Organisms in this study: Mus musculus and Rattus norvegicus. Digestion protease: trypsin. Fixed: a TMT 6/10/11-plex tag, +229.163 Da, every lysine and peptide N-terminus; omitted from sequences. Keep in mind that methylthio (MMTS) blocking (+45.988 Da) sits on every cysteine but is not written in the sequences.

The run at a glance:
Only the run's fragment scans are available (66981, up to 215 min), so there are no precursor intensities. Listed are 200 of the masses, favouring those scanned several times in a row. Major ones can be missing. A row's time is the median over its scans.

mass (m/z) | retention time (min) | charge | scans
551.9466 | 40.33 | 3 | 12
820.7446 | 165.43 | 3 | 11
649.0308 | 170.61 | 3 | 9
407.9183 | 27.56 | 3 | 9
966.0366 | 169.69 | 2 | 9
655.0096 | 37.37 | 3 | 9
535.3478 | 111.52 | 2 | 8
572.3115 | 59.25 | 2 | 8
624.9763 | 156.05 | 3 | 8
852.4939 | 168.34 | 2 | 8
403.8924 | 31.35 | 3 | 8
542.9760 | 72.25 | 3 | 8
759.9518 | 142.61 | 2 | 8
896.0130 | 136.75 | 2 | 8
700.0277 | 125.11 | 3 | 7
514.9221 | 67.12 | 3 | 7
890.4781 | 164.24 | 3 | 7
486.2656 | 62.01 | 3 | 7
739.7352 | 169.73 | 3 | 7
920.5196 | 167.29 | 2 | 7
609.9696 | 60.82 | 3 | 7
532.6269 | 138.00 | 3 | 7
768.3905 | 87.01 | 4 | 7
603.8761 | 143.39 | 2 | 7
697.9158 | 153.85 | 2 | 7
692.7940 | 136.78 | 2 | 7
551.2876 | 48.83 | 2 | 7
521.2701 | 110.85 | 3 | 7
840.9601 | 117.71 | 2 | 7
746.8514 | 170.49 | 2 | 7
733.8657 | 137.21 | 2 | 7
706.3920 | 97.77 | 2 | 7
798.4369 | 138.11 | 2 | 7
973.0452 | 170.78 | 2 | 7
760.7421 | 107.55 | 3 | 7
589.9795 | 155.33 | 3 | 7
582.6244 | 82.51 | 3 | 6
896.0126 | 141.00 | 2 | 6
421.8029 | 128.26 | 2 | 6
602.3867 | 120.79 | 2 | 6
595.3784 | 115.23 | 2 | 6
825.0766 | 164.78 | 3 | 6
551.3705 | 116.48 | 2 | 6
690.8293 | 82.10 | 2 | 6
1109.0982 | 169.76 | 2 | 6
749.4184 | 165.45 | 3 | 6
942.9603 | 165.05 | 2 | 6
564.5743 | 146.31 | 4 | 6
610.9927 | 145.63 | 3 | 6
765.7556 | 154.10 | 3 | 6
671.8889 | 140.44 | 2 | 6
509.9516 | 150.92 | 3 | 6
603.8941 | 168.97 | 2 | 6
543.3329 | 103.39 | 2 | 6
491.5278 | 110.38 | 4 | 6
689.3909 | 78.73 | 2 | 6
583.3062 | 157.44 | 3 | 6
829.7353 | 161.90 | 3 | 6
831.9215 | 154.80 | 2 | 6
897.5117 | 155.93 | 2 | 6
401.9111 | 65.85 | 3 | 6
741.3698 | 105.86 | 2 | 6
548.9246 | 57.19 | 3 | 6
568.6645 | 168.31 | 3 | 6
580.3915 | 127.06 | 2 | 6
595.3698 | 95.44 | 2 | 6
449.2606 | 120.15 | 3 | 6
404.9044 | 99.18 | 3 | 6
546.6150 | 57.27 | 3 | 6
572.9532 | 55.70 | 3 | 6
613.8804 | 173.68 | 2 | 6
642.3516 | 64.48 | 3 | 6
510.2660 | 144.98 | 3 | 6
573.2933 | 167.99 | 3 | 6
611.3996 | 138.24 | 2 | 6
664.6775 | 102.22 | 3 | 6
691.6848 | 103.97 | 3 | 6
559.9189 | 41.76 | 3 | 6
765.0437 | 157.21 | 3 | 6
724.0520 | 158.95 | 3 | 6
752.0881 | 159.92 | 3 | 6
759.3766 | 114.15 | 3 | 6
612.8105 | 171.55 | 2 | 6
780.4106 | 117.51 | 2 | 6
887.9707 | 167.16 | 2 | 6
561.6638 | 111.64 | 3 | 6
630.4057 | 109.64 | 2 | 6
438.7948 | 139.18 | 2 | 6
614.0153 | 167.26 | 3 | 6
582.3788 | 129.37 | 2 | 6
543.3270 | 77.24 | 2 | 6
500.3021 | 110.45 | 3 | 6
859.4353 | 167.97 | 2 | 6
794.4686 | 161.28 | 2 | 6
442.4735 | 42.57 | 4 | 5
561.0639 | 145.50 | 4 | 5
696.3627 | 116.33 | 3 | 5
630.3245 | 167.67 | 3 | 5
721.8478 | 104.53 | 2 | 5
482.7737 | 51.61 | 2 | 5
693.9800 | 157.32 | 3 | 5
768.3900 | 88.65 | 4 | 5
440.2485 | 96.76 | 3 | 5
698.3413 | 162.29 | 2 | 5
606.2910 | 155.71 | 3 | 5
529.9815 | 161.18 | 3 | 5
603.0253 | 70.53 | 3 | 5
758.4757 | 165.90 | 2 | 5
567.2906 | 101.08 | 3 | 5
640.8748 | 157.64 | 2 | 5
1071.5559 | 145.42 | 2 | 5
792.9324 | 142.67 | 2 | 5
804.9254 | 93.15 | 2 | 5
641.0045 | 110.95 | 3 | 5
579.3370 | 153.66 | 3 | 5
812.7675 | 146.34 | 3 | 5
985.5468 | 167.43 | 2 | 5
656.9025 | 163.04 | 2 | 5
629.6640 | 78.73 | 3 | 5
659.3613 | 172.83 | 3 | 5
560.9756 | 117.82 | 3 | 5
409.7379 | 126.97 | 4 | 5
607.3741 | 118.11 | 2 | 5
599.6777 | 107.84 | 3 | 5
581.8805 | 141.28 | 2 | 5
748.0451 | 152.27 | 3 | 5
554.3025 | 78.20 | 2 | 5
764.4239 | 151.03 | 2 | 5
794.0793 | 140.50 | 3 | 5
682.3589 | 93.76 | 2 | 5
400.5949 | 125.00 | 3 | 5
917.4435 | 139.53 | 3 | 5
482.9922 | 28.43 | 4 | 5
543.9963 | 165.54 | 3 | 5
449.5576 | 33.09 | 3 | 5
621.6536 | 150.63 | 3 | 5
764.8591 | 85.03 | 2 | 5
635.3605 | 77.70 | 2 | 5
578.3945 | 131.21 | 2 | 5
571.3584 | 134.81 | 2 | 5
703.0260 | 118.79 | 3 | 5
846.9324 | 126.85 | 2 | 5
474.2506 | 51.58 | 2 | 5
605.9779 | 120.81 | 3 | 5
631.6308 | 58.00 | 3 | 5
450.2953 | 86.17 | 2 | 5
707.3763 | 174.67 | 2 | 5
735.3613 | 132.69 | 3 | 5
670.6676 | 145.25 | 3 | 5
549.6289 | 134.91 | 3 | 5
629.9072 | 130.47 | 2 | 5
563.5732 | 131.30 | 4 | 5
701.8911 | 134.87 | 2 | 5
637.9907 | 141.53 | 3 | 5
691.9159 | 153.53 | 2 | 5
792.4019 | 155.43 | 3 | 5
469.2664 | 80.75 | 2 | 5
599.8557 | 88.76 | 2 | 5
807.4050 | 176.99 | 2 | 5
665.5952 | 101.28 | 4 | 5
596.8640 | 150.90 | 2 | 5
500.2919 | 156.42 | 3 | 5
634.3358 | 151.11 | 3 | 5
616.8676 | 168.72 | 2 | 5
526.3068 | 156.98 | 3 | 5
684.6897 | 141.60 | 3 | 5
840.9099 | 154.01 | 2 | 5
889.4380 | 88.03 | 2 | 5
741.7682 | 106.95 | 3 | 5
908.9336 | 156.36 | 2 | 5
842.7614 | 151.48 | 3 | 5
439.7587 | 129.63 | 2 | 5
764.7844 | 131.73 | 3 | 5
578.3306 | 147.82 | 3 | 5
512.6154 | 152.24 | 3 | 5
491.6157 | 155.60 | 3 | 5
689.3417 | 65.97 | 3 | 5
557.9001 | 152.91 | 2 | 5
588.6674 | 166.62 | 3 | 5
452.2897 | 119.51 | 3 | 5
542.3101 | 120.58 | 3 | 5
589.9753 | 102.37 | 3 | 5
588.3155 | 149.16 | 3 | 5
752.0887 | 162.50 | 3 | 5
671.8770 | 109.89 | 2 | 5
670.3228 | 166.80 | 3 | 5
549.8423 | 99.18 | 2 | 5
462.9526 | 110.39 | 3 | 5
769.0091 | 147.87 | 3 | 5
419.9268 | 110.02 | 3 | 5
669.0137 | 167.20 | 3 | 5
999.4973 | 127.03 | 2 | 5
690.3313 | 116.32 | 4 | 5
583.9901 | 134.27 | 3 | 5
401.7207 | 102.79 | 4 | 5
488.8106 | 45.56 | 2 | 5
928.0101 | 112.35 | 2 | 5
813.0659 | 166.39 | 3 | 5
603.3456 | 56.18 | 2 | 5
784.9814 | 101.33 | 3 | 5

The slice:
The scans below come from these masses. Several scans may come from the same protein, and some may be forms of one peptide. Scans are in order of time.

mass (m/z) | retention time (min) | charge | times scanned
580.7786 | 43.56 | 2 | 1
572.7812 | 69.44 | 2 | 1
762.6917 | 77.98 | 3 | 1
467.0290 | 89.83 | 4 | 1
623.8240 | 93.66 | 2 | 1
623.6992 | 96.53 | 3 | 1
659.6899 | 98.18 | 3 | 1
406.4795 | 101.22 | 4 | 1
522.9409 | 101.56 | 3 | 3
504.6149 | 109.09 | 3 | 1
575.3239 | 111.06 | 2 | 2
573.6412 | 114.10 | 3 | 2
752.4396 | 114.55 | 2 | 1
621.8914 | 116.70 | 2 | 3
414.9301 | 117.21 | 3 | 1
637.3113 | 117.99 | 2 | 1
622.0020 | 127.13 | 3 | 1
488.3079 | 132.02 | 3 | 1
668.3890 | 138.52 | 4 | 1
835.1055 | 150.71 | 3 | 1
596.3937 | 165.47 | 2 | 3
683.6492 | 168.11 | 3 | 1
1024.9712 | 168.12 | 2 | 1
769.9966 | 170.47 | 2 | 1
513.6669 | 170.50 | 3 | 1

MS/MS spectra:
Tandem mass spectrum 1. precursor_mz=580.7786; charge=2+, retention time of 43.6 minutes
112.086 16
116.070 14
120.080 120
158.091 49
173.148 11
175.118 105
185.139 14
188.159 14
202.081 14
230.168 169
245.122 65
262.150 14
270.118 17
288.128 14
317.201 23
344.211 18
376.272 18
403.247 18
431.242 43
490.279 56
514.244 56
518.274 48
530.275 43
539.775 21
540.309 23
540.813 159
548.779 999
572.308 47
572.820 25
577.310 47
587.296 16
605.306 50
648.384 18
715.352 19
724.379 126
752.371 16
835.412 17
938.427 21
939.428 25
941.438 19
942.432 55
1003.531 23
Peak identities: 112.086 -> imm. R-NH3, 120.080 -> imm. F, 158.091 -> y1-NH3, 175.118 -> y1, 230.168 -> cleaved tag, 245.122 -> y2-NH3, 262.150 -> y2, 270.118 -> y4-NH3++, 317.201 -> b1, 403.247 -> a2, 431.242 -> b2, 490.279 -> a3, 518.274 -> b3, 548.779 -> p-CH4SO++, 577.310 -> a4, 587.296 -> b4-H2O, 605.306 -> b4, 724.379 -> a5, 752.371 -> b5, 835.412 -> b6-CH4SO
Proposed peptides:
1. SNSSFM[Oxidation]SR (very high)
Source protein: Extended synaptotagmin-1 (Esyt1, Q9Z1X1, Rattus norvegicus)

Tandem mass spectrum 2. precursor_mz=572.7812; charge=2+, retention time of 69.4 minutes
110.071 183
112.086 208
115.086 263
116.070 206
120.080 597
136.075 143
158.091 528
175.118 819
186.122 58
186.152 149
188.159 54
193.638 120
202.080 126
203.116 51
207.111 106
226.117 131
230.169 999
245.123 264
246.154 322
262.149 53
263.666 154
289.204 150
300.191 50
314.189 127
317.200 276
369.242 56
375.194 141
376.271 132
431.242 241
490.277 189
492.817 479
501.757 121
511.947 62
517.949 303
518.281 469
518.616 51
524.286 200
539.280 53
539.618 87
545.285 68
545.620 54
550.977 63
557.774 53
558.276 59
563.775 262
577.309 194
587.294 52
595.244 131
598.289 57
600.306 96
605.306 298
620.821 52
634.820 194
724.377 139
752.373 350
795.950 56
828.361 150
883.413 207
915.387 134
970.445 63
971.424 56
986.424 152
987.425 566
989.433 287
Relative to scan 1, the neutral mass is about 15.99 Da lighter. The peaks in common include scan 1's b1, b2, b4, b5, y1 and y2.
Peak identities: 112.086 -> imm. R-NH3, 120.080 -> imm. F, 158.091 -> y1-NH3, 175.118 -> y1, 230.169 -> cleaved tag, 245.123 -> y2-NH3, 262.149 -> y2, 289.204 -> a1, 317.200 -> b1, 431.242 -> b2, 490.277 -> a3, 563.775 -> p-H2O++, 577.309 -> a4, 587.294 -> b4-H2O, 605.306 -> b4, 724.377 -> a5, 752.373 -> b5, 828.361 -> y7, 883.413 -> b6, 970.445 -> b7
Proposed peptides:
1. SNSSFMSR (very high)
Source protein: Extended synaptotagmin-1 (Esyt1, Q9Z1X1, Rattus norvegicus)

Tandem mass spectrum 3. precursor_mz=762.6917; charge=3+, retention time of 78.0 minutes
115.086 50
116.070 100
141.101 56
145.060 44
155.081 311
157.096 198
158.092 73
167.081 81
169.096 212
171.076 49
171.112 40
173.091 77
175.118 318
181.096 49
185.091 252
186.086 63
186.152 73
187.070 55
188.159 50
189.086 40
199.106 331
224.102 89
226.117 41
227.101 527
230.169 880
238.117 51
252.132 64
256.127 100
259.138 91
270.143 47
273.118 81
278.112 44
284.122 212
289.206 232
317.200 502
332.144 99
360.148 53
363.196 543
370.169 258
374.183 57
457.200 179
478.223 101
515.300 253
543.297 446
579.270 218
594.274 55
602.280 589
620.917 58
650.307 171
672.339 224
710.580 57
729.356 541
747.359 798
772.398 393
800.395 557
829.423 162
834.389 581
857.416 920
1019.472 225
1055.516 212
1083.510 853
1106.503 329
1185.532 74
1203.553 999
Peak identities: 141.101 -> PA-CO internal, 145.060 -> SG internal, 155.081 -> GP internal, 157.096 -> PS-CO internal, 158.092 -> y1-NH3, 167.081 -> PS-H2O internal, 169.096 -> PA internal, 171.076 -> ST-H2O internal, 173.091 -> AT internal, 175.118 -> y1, 185.091 -> PS internal, 186.086 -> GQ internal, 187.070 -> EG internal, 189.086 -> ST internal, 199.106 -> PE-CO internal, 226.117 -> AGP internal, 227.101 -> PE internal, 230.169 -> cleaved tag, 238.117 -> SPA-H2O internal, 252.132 -> PAT-H2O internal, 256.127 -> SPA internal, 259.138 -> y2-NH3, 270.143 -> PAT internal, 273.118 -> SGQ internal, 284.122 -> GPE internal, 289.206 -> a1, 317.200 -> b1, 360.148 -> SGQS internal, 363.196 -> y3, 370.169 -> PSGQ internal, 374.183 -> y7++, 457.200 -> PSGQS internal, 478.223 -> y4, 515.300 -> a3, 543.297 -> b3, 579.270 -> y5, 602.280 -> y12++, 650.307 -> y6, 672.339 -> b4, 729.356 -> b5, 747.359 -> y7, 772.398 -> a6, 800.395 -> b6, 829.423 -> a7, 834.389 -> y8, 857.416 -> b7, 1019.472 -> y10, 1055.516 -> a9, 1083.510 -> b9, 1106.503 -> y11, 1185.532 -> y12-H2O, 1203.553 -> y12
Proposed peptides:
1. SPEEGAGPEPSGQSPATDSTR (very high)
Source protein: Extended synaptotagmin-1 (Esyt1, Q9Z1X1, Rattus norvegicus)

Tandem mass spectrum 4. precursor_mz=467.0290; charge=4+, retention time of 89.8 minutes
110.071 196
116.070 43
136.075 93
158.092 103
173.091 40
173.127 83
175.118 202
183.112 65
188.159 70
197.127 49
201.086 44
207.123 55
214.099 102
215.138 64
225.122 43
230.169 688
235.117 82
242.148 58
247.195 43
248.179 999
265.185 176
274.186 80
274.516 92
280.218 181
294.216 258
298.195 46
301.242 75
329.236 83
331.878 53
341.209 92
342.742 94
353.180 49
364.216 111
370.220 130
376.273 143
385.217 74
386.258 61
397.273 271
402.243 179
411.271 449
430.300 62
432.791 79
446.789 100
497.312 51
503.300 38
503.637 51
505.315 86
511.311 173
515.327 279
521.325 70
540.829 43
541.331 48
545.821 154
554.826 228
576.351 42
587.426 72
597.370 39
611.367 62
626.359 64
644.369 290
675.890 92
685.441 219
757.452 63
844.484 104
Peak identities: 110.071 -> imm. H, 158.092 -> y1-NH3, 173.091 -> AE-CO internal, 175.118 -> y1, 201.086 -> AE internal, 207.123 -> PH-CO internal, 230.169 -> cleaved tag, 235.117 -> PH internal, 242.148 -> LQ internal, 274.186 -> y2, 274.516 -> b3+++, 294.216 -> b1++, 298.195 -> b4+++, 341.209 -> b5+++, 342.742 -> b2++, 370.220 -> b6+++, 385.217 -> y3-NH3, 402.243 -> y3, 411.271 -> b3++, 446.789 -> b4++, 511.311 -> b5++, 515.327 -> y4, 545.821 -> b6-H2O++, 554.826 -> b6++, 587.426 -> b1, 611.367 -> b7++, 626.359 -> y5-H2O, 644.369 -> y5, 675.890 -> b8++, 757.452 -> y6, 844.484 -> y7
Proposed peptides:
1. KPHAESLELQVR (very high)
Source protein: Extended synaptotagmin-1 (Esyt1, Q9Z1X1, Rattus norvegicus)

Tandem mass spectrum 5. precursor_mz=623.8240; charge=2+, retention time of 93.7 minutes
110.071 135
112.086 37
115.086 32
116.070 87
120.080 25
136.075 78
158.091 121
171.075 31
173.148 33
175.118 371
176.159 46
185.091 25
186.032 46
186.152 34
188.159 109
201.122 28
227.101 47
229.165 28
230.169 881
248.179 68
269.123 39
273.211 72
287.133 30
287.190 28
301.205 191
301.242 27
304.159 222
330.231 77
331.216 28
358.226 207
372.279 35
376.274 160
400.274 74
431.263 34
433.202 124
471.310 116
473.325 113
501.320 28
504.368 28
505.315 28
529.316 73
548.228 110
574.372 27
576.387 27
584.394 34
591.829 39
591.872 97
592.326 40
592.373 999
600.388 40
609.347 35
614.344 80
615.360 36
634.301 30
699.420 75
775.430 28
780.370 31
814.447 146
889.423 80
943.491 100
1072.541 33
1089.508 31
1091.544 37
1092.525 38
Peak identities: 112.086 -> imm. R-NH3, 158.091 -> y1-NH3, 175.118 -> y1, 230.169 -> cleaved tag, 287.133 -> y2-NH3, 304.159 -> y2, 330.231 -> a1, 358.226 -> b1, 433.202 -> y3, 471.310 -> b2, 548.228 -> y4, 584.394 -> b3, 699.420 -> b4, 814.447 -> b5, 889.423 -> y7, 943.491 -> b6
Proposed peptides:
1. QLLDDEER (very high)
Source protein: Extended synaptotagmin-1 (Esyt1, Q9Z1X1, Rattus norvegicus)

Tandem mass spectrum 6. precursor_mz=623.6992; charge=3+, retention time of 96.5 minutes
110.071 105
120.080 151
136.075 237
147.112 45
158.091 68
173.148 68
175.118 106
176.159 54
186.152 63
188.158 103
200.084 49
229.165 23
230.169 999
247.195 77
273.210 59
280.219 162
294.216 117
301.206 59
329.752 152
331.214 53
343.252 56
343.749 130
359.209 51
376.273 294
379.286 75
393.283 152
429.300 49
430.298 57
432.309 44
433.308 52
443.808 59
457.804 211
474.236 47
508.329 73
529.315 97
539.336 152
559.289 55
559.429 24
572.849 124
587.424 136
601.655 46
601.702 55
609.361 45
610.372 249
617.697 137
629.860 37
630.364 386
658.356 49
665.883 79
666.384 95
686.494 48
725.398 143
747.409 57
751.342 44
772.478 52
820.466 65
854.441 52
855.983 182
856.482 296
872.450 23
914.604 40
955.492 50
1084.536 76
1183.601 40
Peak identities: 136.075 -> imm. Y, 230.169 -> cleaved tag, 294.216 -> b1++, 343.749 -> b2++, 376.273 -> y1, 393.283 -> b3++, 457.804 -> b4++, 508.329 -> b5++, 539.336 -> y2, 559.429 -> a1, 572.849 -> b6++, 587.424 -> b1, 610.372 -> y3, 617.697 -> p-H2O+++, 630.364 -> b7++, 665.883 -> b8++, 666.384 -> b8++ 13C, 686.494 -> b2, 725.398 -> y4, 747.409 -> b9++, 854.441 -> y5, 914.604 -> b4, 955.492 -> y6, 1084.536 -> y7, 1183.601 -> y8
Proposed peptides:
1. KVVETEDAYK (very high)
Source protein: Ras-related protein Rab-35 (Rab35, Q5U316, Rattus norvegicus)

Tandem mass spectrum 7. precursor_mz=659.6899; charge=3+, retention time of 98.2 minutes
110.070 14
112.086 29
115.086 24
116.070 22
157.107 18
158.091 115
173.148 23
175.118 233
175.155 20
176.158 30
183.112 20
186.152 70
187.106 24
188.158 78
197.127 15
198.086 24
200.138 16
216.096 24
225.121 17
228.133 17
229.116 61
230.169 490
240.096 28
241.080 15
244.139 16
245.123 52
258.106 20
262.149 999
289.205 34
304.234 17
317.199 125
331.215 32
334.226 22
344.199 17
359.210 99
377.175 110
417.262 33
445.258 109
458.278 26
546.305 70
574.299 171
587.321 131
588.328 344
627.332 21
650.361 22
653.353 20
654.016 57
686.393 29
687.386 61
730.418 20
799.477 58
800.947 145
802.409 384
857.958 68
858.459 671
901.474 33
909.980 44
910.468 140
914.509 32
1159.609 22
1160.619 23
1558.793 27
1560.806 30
Peak identities: 112.086 -> imm. R-NH3, 157.107 -> y1-H2O, 158.091 -> y1-NH3, 175.118 -> y1, 200.138 -> VQ-CO internal, 228.133 -> VQ internal, 229.116 -> LD internal, 230.169 -> cleaved tag, 240.096 -> QE-H2O internal, 244.139 -> y2-H2O, 245.123 -> y2-NH3, 258.106 -> QE internal, 262.149 -> y2, 289.205 -> a1, 317.199 -> b1, 377.175 -> y3, 417.262 -> a2, 445.258 -> b2, 546.305 -> a3, 574.299 -> b3, 588.328 -> y8++, 654.016 -> p-NH3+++, 687.386 -> b4, 800.947 -> b10++, 802.409 -> b5, 858.459 -> b11++, 901.474 -> b6
Proposed peptides:
1. SQELDVQVKDDSR (very high)
Source protein: Extended synaptotagmin-1 (Esyt1, Q9Z1X1, Rattus norvegicus)

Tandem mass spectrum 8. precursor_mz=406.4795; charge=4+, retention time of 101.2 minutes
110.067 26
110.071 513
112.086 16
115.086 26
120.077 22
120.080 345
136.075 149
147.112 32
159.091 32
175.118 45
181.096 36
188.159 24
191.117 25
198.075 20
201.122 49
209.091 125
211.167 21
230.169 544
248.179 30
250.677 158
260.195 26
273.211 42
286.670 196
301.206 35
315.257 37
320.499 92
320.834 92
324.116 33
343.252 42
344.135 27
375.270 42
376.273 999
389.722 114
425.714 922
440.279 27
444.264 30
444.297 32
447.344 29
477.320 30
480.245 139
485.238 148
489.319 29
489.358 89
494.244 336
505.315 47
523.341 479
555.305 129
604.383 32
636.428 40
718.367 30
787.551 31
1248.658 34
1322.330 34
Peak identities: 110.071 -> imm. H, 112.086 -> imm. R-NH3, 120.080 -> imm. F, 136.075 -> imm. Y, 230.169 -> cleaved tag, 273.211 -> a1, 286.670 -> b3++, 301.206 -> b1, 376.273 -> y1, 425.714 -> b5++, 440.279 -> b2-NH3, 485.238 -> b6-H2O++, 494.244 -> b6++, 523.341 -> y2, 555.305 -> b3-NH3, 636.428 -> y3, 718.367 -> b4-NH3
Proposed peptides:
1. ARDYDHLFK (very high)
Source protein: Ras-related protein Rab-35 (Rab35, Q5U316, Rattus norvegicus)

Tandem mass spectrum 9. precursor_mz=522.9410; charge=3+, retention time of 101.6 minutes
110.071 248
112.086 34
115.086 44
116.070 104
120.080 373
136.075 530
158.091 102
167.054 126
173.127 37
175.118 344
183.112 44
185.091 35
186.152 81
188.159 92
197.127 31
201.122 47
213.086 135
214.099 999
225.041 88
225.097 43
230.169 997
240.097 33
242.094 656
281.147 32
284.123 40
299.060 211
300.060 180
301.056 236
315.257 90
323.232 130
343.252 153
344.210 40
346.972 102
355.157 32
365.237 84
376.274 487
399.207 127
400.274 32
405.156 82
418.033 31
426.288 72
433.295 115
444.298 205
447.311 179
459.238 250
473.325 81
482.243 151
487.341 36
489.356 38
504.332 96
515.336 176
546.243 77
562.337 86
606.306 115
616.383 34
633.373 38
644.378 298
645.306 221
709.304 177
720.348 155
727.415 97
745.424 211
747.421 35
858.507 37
Peak identities: 110.071 -> imm. H, 112.086 -> imm. R-NH3, 136.075 -> imm. Y, 158.091 -> y1-NH3, 175.118 -> y1, 230.169 -> cleaved tag, 315.257 -> a1, 343.252 -> b1, 355.157 -> y5++, 399.207 -> y3, 426.288 -> b2-H2O, 444.298 -> b2, 482.243 -> y4-CH4SO, 487.341 -> a3, 515.336 -> b3, 546.243 -> y4, 616.383 -> a4, 644.378 -> b4, 645.306 -> y5-CH4SO, 709.304 -> y5, 727.415 -> b5-H2O, 745.424 -> b5, 858.507 -> b6
Proposed peptides:
1. ITAETLYM[Oxidation]SHR (very high)
Source protein: Extended synaptotagmin-1 (Esyt1, Q9Z1X1, Rattus norvegicus)

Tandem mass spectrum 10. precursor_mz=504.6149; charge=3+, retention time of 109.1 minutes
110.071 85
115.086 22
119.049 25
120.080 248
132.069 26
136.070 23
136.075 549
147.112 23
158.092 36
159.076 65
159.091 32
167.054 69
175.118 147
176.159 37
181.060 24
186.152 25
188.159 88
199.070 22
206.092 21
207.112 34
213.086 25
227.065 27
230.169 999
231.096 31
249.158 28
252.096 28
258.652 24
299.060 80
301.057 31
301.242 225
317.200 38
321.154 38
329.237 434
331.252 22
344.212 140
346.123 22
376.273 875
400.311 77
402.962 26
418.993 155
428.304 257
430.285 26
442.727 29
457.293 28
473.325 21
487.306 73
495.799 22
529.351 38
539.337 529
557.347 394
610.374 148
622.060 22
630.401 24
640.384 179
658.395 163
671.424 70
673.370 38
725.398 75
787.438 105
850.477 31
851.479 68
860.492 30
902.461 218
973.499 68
Against scan 6, this peptide measures about 357.25 Da lighter. The peaks in common include scan 6's y1, y2, y3 and y4. Shifted by that mass: that scan's b2 to 329.237 (b1 here), b4 to 557.347 (b3 here).
Peak identities: 136.075 -> imm. Y, 213.086 -> ET-H2O internal, 230.169 -> cleaved tag, 231.096 -> ET internal, 301.242 -> a1, 329.237 -> b1, 346.123 -> TED internal, 376.273 -> y1, 400.311 -> a2, 428.304 -> b2, 529.351 -> a3, 539.337 -> y2, 557.347 -> b3, 610.374 -> y3, 630.401 -> a4, 640.384 -> b4-H2O, 658.395 -> b4, 725.398 -> y4, 787.438 -> b5, 902.461 -> b6, 973.499 -> b7
Proposed peptides:
1. VVETEDAYK (very high)
Source protein: Ras-related protein Rab-35 (Rab35, Q5U316, Rattus norvegicus)

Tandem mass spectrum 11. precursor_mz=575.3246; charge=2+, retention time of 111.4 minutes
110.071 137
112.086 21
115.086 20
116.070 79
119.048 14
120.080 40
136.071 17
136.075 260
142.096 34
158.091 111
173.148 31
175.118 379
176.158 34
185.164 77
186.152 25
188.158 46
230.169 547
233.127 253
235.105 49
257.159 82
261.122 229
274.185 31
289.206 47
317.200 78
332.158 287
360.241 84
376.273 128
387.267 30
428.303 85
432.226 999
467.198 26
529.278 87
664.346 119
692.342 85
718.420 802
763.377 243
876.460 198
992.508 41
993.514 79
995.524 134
Peak identities: 112.086 -> imm. R-NH3, 136.075 -> imm. Y, 158.091 -> y1-NH3, 175.118 -> y1, 230.169 -> cleaved tag, 233.127 -> PY-CO internal, 235.105 -> YA internal, 257.159 -> y2-NH3, 261.122 -> PY internal, 274.185 -> y2, 289.206 -> a1, 317.200 -> b1, 332.158 -> PYA internal, 387.267 -> y3, 432.226 -> b2, 529.278 -> b3, 664.346 -> a4, 692.342 -> b4, 718.420 -> y6, 763.377 -> b5, 876.460 -> b6
Proposed peptides:
1. SDPYALVR (very high)
Source protein: Extended synaptotagmin-1 (Esyt1, Q9Z1X1, Rattus norvegicus)

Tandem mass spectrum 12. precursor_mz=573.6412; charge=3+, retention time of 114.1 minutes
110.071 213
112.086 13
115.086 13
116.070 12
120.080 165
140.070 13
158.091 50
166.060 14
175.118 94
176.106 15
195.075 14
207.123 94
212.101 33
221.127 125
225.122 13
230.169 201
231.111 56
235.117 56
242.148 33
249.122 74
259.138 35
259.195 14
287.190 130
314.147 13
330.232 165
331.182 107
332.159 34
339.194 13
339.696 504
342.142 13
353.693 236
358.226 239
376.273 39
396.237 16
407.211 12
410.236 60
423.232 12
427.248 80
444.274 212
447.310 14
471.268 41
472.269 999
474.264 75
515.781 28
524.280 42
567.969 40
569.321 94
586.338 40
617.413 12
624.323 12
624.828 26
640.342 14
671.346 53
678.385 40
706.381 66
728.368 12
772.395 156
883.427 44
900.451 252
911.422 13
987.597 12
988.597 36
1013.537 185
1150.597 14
Peak identities: 110.071 -> imm. H, 112.086 -> imm. R-NH3, 120.080 -> imm. F, 158.091 -> y1-NH3, 175.118 -> y1, 207.123 -> PH-CO internal, 212.101 -> NP internal, 221.127 -> TF-CO internal, 230.169 -> cleaved tag, 231.111 -> TF-H2O internal, 235.117 -> PH internal, 242.148 -> LQ internal, 249.122 -> TF internal, 259.138 -> y2-NH3, 259.195 -> a1, 287.190 -> b1, 330.232 -> a2, 353.693 -> b5++, 358.226 -> b2, 410.236 -> b6++, 423.232 -> y3, 444.274 -> a3, 472.269 -> b3, 474.264 -> b7++, 515.781 -> b8-H2O++, 524.280 -> y4, 567.969 -> p-NH3+++, 569.321 -> b4, 624.323 -> y10++, 671.346 -> y5, 678.385 -> a5, 706.381 -> b5, 772.395 -> y6, 883.427 -> y7-NH3, 900.451 -> y7, 1013.537 -> y8, 1150.597 -> y9
Proposed peptides:
1. GANPHLQTFTFTR (very high)
Source protein: Extended synaptotagmin-1 (Esyt1, Q9Z1X1, Rattus norvegicus)

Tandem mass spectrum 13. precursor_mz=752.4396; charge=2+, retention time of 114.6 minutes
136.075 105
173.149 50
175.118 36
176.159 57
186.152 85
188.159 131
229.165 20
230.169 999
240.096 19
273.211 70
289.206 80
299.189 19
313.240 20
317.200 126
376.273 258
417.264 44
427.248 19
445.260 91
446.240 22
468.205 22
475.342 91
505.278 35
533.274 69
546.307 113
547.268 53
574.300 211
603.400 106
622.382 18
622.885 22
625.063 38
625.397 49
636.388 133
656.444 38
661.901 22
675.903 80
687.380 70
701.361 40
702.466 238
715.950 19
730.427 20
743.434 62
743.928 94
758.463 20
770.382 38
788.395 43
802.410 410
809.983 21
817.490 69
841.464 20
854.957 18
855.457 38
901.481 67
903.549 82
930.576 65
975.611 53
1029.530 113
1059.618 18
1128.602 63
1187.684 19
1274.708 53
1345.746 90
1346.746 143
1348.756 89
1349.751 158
Against scan 7, this peptide measures about 473.18 Da lighter. The peaks in common include that scan's b1, b2, b3, b4, b5 and b6.
Peak identities: 230.169 -> cleaved tag, 289.206 -> a1, 317.200 -> b1, 376.273 -> y1, 417.264 -> a2, 427.248 -> b2-H2O, 445.260 -> b2, 475.342 -> y2, 546.307 -> a3, 574.300 -> b3, 603.400 -> y3, 687.380 -> b4, 702.466 -> y4, 743.434 -> p-H2O++, 743.928 -> p-NH3++, 802.410 -> b5, 817.490 -> y5, 901.481 -> b6, 930.576 -> y6, 1029.530 -> b7, 1059.618 -> y7, 1128.602 -> b8, 1187.684 -> y8
Proposed peptides:
1. SQELDVQVK (very high)
Source protein: Extended synaptotagmin-1 (Esyt1, Q9Z1X1, Rattus norvegicus)

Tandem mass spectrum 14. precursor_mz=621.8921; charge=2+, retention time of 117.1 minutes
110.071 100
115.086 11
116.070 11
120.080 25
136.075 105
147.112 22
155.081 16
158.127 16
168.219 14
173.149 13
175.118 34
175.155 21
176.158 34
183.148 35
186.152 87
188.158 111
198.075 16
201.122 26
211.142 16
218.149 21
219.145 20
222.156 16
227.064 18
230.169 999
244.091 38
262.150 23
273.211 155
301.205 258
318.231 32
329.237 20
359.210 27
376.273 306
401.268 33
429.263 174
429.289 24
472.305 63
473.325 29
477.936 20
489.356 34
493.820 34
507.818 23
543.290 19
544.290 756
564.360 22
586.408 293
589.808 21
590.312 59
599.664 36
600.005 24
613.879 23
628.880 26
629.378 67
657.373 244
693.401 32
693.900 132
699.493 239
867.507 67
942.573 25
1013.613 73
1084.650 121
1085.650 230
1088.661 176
Peak identities: 183.148 -> LP-CO internal, 211.142 -> LP internal, 230.169 -> cleaved tag, 244.091 -> QD internal, 273.211 -> a1, 301.205 -> b1, 376.273 -> y1, 401.268 -> a2, 429.263 -> b2, 489.356 -> y2, 544.290 -> b3, 586.408 -> y3, 629.378 -> a4, 657.373 -> b4, 699.493 -> y4, 867.507 -> b6, 942.573 -> y6
Proposed peptides:
1. AQDLPLK (very high)
Source protein: Extended synaptotagmin-1 (Esyt1, Q9Z1X1, Rattus norvegicus)

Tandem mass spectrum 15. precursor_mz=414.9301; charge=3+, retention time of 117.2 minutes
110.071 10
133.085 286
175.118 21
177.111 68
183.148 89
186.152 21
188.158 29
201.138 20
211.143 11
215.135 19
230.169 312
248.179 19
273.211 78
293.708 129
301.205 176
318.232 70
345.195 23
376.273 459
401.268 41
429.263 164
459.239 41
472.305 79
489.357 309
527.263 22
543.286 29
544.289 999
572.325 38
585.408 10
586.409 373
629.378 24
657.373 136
Same neutral mass as scan 14, at another charge and at about the same time. Shared peaks include scan 14's b1, b2, b3, b4, y1, y2 and y3.
Peak identities: 183.148 -> LP-CO internal, 211.143 -> LP internal, 230.169 -> cleaved tag, 273.211 -> a1, 293.708 -> y3++, 301.205 -> b1, 376.273 -> y1, 401.268 -> a2, 429.263 -> b2, 489.357 -> y2, 527.263 -> b3-NH3, 544.289 -> b3, 586.409 -> y3, 629.378 -> a4, 657.373 -> b4
Proposed peptides:
1. AQDLPLK (very high)
Source protein: Extended synaptotagmin-1 (Esyt1, Q9Z1X1, Rattus norvegicus)

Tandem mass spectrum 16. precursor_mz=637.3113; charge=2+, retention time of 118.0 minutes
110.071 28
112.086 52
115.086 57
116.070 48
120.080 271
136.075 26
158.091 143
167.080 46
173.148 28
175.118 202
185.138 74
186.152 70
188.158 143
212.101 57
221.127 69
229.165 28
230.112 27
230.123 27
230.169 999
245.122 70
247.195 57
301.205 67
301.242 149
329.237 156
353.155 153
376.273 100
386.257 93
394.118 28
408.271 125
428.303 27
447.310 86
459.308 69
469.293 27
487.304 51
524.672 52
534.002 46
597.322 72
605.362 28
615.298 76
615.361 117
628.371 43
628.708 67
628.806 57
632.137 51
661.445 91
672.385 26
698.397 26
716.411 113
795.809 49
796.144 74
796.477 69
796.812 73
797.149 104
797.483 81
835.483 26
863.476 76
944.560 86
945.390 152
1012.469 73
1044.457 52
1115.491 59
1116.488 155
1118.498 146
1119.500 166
Peak identities: 112.086 -> imm. R-NH3, 120.080 -> imm. F, 158.091 -> y1-NH3, 175.118 -> y1, 230.169 -> cleaved tag, 245.122 -> y2-NH3, 301.242 -> a1, 329.237 -> b1, 386.257 -> b2, 394.118 -> y3-NH3, 459.308 -> a3, 469.293 -> b3-H2O, 487.304 -> b3, 615.361 -> b4, 698.397 -> b5-H2O, 716.411 -> b5, 835.483 -> a6, 863.476 -> b6, 945.390 -> y8, 1012.469 -> b7
Proposed peptides:
1. VGTQTFCSR (very high)
Source protein: Extended synaptotagmin-1 (Esyt1, Q9Z1X1, Rattus norvegicus)

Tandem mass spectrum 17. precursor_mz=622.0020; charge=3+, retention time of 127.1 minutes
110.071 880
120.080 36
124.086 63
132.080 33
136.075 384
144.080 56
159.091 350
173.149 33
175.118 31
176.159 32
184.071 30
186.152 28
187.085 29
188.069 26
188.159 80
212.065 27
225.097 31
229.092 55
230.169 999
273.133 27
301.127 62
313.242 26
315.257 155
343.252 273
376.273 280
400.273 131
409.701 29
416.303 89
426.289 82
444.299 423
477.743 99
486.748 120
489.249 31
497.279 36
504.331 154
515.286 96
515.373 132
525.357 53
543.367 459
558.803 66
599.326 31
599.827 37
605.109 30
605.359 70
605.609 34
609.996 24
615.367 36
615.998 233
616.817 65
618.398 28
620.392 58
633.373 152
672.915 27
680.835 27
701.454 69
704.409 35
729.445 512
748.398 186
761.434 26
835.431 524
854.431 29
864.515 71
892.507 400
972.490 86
Peak identities: 110.071 -> imm. H, 136.075 -> imm. Y, 159.091 -> imm. W, 225.097 -> HS internal, 230.169 -> cleaved tag, 273.133 -> YH-CO internal, 301.127 -> YH internal, 315.257 -> a1, 343.252 -> b1, 376.273 -> y1, 416.303 -> a2, 426.289 -> b2-H2O, 444.299 -> b2, 477.743 -> y6-H2O++, 486.748 -> y6++, 504.331 -> y2, 515.286 -> b6++, 515.373 -> a3, 525.357 -> b3-H2O, 543.367 -> b3, 558.803 -> b7++, 615.367 -> y3-H2O, 615.998 -> p-H2O+++, 633.373 -> y3, 680.835 -> b9++, 701.454 -> a4, 729.445 -> b4, 748.398 -> y4, 835.431 -> y5, 864.515 -> a5, 892.507 -> b5, 972.490 -> y6
Proposed peptides:
1. LTVWYHSDEQK (very high)
Source protein: Extended synaptotagmin-1 (Esyt1, Q9Z1X1, Rattus norvegicus)

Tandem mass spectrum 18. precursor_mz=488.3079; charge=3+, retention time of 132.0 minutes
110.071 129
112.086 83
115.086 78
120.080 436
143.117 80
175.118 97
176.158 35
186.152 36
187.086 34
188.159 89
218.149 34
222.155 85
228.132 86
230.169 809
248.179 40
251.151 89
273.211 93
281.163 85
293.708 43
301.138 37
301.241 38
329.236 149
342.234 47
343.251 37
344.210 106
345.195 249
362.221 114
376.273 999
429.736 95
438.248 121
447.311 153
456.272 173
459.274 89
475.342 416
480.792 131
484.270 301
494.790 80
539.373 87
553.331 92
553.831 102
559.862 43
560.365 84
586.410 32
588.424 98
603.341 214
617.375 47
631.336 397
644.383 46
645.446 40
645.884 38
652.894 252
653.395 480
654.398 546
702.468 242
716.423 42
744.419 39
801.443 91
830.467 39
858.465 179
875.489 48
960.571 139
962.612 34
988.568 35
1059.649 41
Peak identities: 112.086 -> imm. R-NH3, 120.080 -> imm. F, 228.132 -> LGG internal, 230.169 -> cleaved tag, 251.151 -> b2++, 345.195 -> b1, 376.273 -> y1, 429.736 -> b6-NH3++, 438.248 -> b6++, 475.342 -> y2, 484.270 -> b2-NH3, 494.790 -> b7++, 559.862 -> y8++, 588.424 -> y3, 631.336 -> b3-NH3, 645.446 -> y4, 702.468 -> y5, 744.419 -> b4-NH3, 801.443 -> b5-NH3, 858.465 -> b6-NH3, 875.489 -> b6, 960.571 -> a7, 962.612 -> y7, 988.568 -> b7
Proposed peptides:
1. DRFLGGLVK (very high)
Source protein: Extended synaptotagmin-1 (Esyt1, Q9Z1X1, Rattus norvegicus)

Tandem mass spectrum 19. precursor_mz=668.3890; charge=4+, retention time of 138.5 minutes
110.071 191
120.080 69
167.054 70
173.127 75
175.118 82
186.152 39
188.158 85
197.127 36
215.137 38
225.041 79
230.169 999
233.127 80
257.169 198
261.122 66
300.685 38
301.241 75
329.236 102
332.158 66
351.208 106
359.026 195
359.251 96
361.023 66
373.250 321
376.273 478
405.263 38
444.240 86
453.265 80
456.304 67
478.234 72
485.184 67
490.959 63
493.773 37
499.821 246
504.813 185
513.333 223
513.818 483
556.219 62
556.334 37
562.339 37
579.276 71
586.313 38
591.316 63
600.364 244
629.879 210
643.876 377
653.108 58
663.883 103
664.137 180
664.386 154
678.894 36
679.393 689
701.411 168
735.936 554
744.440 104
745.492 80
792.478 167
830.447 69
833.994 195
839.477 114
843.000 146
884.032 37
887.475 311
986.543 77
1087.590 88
Peak identities: 110.071 -> imm. H, 197.127 -> LT-H2O internal, 215.137 -> LT internal, 230.169 -> cleaved tag, 233.127 -> PY-CO internal, 257.169 -> y2++, 261.122 -> PY internal, 300.685 -> y3++, 332.158 -> PYA internal, 351.208 -> y4++, 359.251 -> y1-NH3, 373.250 -> b3++, 376.273 -> y1, 444.240 -> y6++, 493.773 -> y7++, 504.813 -> b6-H2O++, 513.333 -> y2, 513.818 -> b6++, 562.339 -> b7++, 600.364 -> y3, 643.876 -> b8++, 663.883 -> p-H2O++++, 664.137 -> p-NH3++++, 664.386 -> p-NH3++++ 13C, 679.393 -> b9++, 701.411 -> y4, 735.936 -> b10++, 745.492 -> b3, 792.478 -> b11++, 830.447 -> y5, 833.994 -> b12-H2O++, 843.000 -> b12++, 887.475 -> y6, 986.543 -> y7, 1087.590 -> y8
Proposed peptides:
1. GTKPPSPYAILTVGETSHK (very high)
Source protein: Extended synaptotagmin-1 (Esyt1, Q9Z1X1, Rattus norvegicus)

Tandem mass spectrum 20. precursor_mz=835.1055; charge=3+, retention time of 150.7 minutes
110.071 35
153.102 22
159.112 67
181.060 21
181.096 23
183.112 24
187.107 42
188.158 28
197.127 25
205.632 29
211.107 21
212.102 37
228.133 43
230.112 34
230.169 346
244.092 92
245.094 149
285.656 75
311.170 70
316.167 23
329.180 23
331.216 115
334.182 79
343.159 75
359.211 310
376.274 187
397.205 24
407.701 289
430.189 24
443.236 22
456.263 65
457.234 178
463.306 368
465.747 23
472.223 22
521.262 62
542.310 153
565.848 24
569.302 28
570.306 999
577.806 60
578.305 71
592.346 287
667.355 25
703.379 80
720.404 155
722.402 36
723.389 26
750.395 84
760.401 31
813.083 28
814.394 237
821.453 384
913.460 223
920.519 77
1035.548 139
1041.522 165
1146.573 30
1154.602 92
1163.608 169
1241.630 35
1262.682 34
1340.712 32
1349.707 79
Peak identities: 159.112 -> SV-CO internal, 187.107 -> SV internal, 212.102 -> PN internal, 228.133 -> VQ internal, 230.112 -> TQ internal, 230.169 -> cleaved tag, 244.092 -> QD internal, 245.094 -> PM[Oxidation] internal, 311.170 -> QLS-H2O internal, 329.180 -> QLS internal, 331.216 -> a1, 343.159 -> VQD internal, 359.211 -> b1, 376.274 -> y1, 430.189 -> SVQD internal, 456.263 -> b2, 463.306 -> y2, 472.223 -> PM[Oxidation]VQ internal, 542.310 -> a3, 570.306 -> b3, 592.346 -> y3, 667.355 -> b4, 703.379 -> y4-NH3, 720.404 -> y4, 723.389 -> y11-NH3++, 750.395 -> b5-CH4SO, 814.394 -> b5, 821.453 -> y5, 913.460 -> b6, 920.519 -> y6, 1035.548 -> y7, 1041.522 -> b7, 1146.573 -> y8-NH3, 1154.602 -> b8, 1163.608 -> y8, 1241.630 -> b9, 1262.682 -> y9, 1340.712 -> b10, 1349.707 -> y10
Proposed peptides:
1. EPNPM[Oxidation]VQLSVQDVTQESK (very high)
Source protein: Extended synaptotagmin-1 (Esyt1, Q9Z1X1, Rattus norvegicus)

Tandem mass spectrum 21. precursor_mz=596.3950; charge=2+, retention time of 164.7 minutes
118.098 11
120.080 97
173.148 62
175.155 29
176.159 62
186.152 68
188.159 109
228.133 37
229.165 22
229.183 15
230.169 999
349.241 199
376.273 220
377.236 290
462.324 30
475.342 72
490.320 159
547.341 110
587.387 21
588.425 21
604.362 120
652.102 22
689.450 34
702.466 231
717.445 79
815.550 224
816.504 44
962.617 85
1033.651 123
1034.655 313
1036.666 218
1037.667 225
Compared with scan 18, this peptide measures about 271.13 Da lighter. Shared peaks include scan 18's y1, y2, y3 and y5. Shifted by that mass: that scan's b6 to 604.362 (b4 here), b7 to 717.445 (b5 here).
Peak identities: 120.080 -> imm. F, 228.133 -> LGG internal, 230.169 -> cleaved tag, 349.241 -> a1, 376.273 -> y1, 377.236 -> b1, 462.324 -> a2, 475.342 -> y2, 490.320 -> b2, 547.341 -> b3, 587.387 -> p-H2O++, 588.425 -> y3, 604.362 -> b4, 689.450 -> a5, 702.466 -> y5, 717.445 -> b5, 815.550 -> y6
Proposed peptides:
1. FLGGLVK (very high)
Source protein: Extended synaptotagmin-1 (Esyt1, Q9Z1X1, Rattus norvegicus)

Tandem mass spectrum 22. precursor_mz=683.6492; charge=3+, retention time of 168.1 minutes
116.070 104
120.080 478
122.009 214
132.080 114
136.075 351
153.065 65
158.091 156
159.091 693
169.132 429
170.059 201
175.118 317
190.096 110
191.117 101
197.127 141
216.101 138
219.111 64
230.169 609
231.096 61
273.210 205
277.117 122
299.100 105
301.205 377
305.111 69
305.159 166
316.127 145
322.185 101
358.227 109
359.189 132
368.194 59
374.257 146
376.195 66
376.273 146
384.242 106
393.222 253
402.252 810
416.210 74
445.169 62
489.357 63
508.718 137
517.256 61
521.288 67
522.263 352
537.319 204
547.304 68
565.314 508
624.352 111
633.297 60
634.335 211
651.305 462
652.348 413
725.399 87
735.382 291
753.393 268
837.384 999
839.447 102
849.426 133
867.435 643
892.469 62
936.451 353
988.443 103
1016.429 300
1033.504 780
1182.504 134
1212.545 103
Peak identities: 120.080 -> imm. F, 136.075 -> imm. Y, 158.091 -> y1-NH3, 159.091 -> imm. W, 169.132 -> PV-CO internal, 175.118 -> y1, 191.117 -> AF-CO internal, 197.127 -> PV internal, 219.111 -> AF internal, 230.169 -> cleaved tag, 273.210 -> a1, 301.205 -> b1, 305.159 -> y2-NH3, 316.127 -> WE internal, 322.185 -> y2, 374.257 -> a2, 376.195 -> y3-NH3, 384.242 -> b2-H2O, 393.222 -> y3, 402.252 -> b2, 445.169 -> WEE internal, 517.256 -> y8++, 522.263 -> y4, 537.319 -> a3, 547.304 -> b3-H2O, 565.314 -> b3, 624.352 -> a4, 633.297 -> y5-H2O, 634.335 -> b4-H2O, 651.305 -> y5, 652.348 -> b4, 725.399 -> a5, 735.382 -> b5-H2O, 753.393 -> b5, 837.384 -> y6, 849.426 -> b6-H2O, 867.435 -> b6, 936.451 -> y7, 988.443 -> a7, 1016.429 -> b7, 1033.504 -> y8, 1182.504 -> y9, 1212.545 -> b9
Proposed peptides:
1. ATYSTNCPVWEEAFR (very high)
Source protein: Extended synaptotagmin-1 (Esyt1, Q9Z1X1, Rattus norvegicus)

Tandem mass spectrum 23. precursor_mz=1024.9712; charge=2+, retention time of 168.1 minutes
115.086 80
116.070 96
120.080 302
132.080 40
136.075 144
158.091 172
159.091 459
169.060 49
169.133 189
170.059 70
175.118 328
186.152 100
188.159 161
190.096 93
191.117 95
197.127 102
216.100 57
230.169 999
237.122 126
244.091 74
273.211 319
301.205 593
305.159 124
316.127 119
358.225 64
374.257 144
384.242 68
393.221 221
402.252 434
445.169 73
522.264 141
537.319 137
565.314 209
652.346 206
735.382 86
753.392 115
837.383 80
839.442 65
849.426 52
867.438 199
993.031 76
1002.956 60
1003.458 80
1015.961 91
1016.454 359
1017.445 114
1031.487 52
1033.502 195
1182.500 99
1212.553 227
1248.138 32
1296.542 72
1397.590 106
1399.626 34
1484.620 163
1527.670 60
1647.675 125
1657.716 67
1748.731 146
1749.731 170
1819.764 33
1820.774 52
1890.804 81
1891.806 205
Same neutral mass as scan 22, in a different charge state and at about the same time. The peaks in common include that scan's b6, b9, y1, y3, y4, y6, y8 and y9.
Peak identities: 120.080 -> imm. F, 136.075 -> imm. Y, 158.091 -> y1-NH3, 159.091 -> imm. W, 169.133 -> PV-CO internal, 175.118 -> y1, 197.127 -> PV internal, 230.169 -> cleaved tag, 273.211 -> a1, 301.205 -> b1, 305.159 -> y2-NH3, 316.127 -> WE internal, 374.257 -> a2, 384.242 -> b2-H2O, 393.221 -> y3, 402.252 -> b2, 445.169 -> WEE internal, 522.264 -> y4, 537.319 -> a3, 565.314 -> b3, 652.346 -> b4, 735.382 -> b5-H2O, 753.392 -> b5, 837.383 -> y6, 839.442 -> a6, 849.426 -> b6-H2O, 867.438 -> b6, 1015.961 -> p-H2O++, 1016.454 -> p-NH3++, 1033.502 -> y8, 1182.500 -> y9, 1212.553 -> b9, 1296.542 -> y10, 1397.590 -> y11, 1484.620 -> y12, 1527.670 -> b11, 1647.675 -> y13, 1748.731 -> y14, 1749.731 -> y14 13C
Proposed peptides:
1. ATYSTNCPVWEEAFR (very high)
Source protein: Extended synaptotagmin-1 (Esyt1, Q9Z1X1, Rattus norvegicus)

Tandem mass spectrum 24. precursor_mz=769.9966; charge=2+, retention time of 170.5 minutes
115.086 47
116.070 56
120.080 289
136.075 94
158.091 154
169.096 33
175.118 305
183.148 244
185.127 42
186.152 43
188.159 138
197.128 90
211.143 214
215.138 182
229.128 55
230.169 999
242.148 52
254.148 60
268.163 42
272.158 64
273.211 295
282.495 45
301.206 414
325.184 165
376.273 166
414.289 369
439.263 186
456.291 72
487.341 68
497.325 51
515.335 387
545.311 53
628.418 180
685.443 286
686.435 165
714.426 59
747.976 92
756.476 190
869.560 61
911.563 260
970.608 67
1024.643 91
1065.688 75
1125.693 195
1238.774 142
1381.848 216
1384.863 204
Peak identities: 158.091 -> y1-NH3, 175.118 -> y1, 183.148 -> LP-CO internal, 185.127 -> AL internal, 197.128 -> LT-H2O internal, 211.143 -> LP internal, 215.138 -> LT internal, 229.128 -> y2-NH3, 230.169 -> cleaved tag, 242.148 -> LGA internal, 254.148 -> TLG-H2O internal, 272.158 -> TLG internal, 273.211 -> a1, 301.206 -> b1, 414.289 -> b2, 439.263 -> y4-NH3, 456.291 -> y4, 487.341 -> a3, 497.325 -> b3-H2O, 515.335 -> b3, 628.418 -> b4, 685.443 -> b5, 756.476 -> b6, 869.560 -> b7, 911.563 -> y9, 970.608 -> b8, 1024.643 -> y10, 1065.688 -> b9-H2O, 1125.693 -> y11, 1238.774 -> y12
Proposed peptides:
1. ALTLGALTLPLAR (high)
Source protein: Extended synaptotagmin-1 (Esyt1, Q9Z1X1, Rattus norvegicus)

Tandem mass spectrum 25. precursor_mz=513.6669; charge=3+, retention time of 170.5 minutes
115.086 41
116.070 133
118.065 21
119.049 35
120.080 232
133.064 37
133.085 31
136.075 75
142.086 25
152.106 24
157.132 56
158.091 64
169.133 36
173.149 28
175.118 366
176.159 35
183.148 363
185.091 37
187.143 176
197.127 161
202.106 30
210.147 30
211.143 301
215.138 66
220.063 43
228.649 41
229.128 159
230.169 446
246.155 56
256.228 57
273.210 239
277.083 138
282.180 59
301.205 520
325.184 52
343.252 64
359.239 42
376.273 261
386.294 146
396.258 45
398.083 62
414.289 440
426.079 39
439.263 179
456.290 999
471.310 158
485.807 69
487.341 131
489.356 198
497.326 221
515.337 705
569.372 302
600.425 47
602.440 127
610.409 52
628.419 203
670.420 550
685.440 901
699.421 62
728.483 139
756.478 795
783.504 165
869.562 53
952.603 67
The same neutral mass as scan 24, in a different charge state and at about the same time. The peaks in common include scan 24's b2, b3, b4, b5, b6, b7, y1 and y4.
Peak identities: 158.091 -> y1-NH3, 175.118 -> y1, 183.148 -> LP-CO internal, 187.143 -> LT-CO internal, 197.127 -> LT-H2O internal, 211.143 -> LP internal, 215.138 -> LT internal, 228.649 -> y4++, 229.128 -> y2-NH3, 230.169 -> cleaved tag, 246.155 -> y2, 273.210 -> a1, 282.180 -> PLA internal, 301.205 -> b1, 359.239 -> y3, 386.294 -> a2, 414.289 -> b2, 439.263 -> y4-NH3, 456.290 -> y4, 487.341 -> a3, 497.326 -> b3-H2O, 515.337 -> b3, 569.372 -> y5, 600.425 -> a4, 610.409 -> b4-H2O, 628.419 -> b4, 670.420 -> y6, 685.440 -> b5, 728.483 -> a6, 756.478 -> b6, 783.504 -> y7, 869.562 -> b7, 952.603 -> b8-H2O
Proposed peptides:
1. ALTLGALTLPLAR (high)
Source protein: Extended synaptotagmin-1 (Esyt1, Q9Z1X1, Rattus norvegicus)

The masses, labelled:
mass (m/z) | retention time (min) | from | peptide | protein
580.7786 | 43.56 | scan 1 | SNSSFM[Oxidation]SR | Esyt1
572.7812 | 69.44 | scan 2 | SNSSFMSR | Esyt1
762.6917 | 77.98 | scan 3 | SPEEGAGPEPSGQSPATDSTR | Esyt1
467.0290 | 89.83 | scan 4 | KPHAESLELQVR | Esyt1
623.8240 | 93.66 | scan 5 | QLLDDEER | Esyt1
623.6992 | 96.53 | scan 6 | KVVETEDAYK | Rab35
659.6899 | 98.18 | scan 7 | SQELDVQVKDDSR | Esyt1
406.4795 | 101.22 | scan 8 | ARDYDHLFK | Rab35
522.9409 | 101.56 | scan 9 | ITAETLYM[Oxidation]SHR | Esyt1
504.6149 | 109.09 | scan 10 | VVETEDAYK | Rab35
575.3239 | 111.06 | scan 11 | SDPYALVR | Esyt1
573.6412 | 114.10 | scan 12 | GANPHLQTFTFTR | Esyt1
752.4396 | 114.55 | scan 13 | SQELDVQVK | Esyt1
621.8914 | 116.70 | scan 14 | AQDLPLK | Esyt1
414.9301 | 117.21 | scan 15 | AQDLPLK | Esyt1
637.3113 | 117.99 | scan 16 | VGTQTFCSR | Esyt1
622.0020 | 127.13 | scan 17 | LTVWYHSDEQK | Esyt1
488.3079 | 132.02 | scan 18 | DRFLGGLVK | Esyt1
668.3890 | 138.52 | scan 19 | GTKPPSPYAILTVGETSHK | Esyt1
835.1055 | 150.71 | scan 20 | EPNPM[Oxidation]VQLSVQDVTQESK | Esyt1
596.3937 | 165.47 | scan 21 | FLGGLVK | Esyt1
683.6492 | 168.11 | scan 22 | ATYSTNCPVWEEAFR | Esyt1
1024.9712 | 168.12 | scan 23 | ATYSTNCPVWEEAFR | Esyt1
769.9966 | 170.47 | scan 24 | ALTLGALTLPLAR | Esyt1
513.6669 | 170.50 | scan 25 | ALTLGALTLPLAR | Esyt1

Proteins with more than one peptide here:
- Scans 1, 2, 3, 4, 5, 7, 9, 11, 12, 13, 14, 15, 16, 17, 18, 19, 20, 21, 22, 23, 24 and 25: 18 peptides of Extended synaptotagmin-1 (Esyt1, Q9Z1X1, Rattus norvegicus). These scans cover residues 4-24, 99-117, 163-175, 348-364, 479-485, 490-522, 530-555, 652-660, 804-822, 844-855, 961-971 and 1045-1052 of its 1088 residues.
- Scans 6, 8 and 10: 3 peptides of Ras-related protein Rab-35 (Rab35, Q5U316, Rattus norvegicus). These scans cover residues 2-10 and 128-137 of its 201 residues.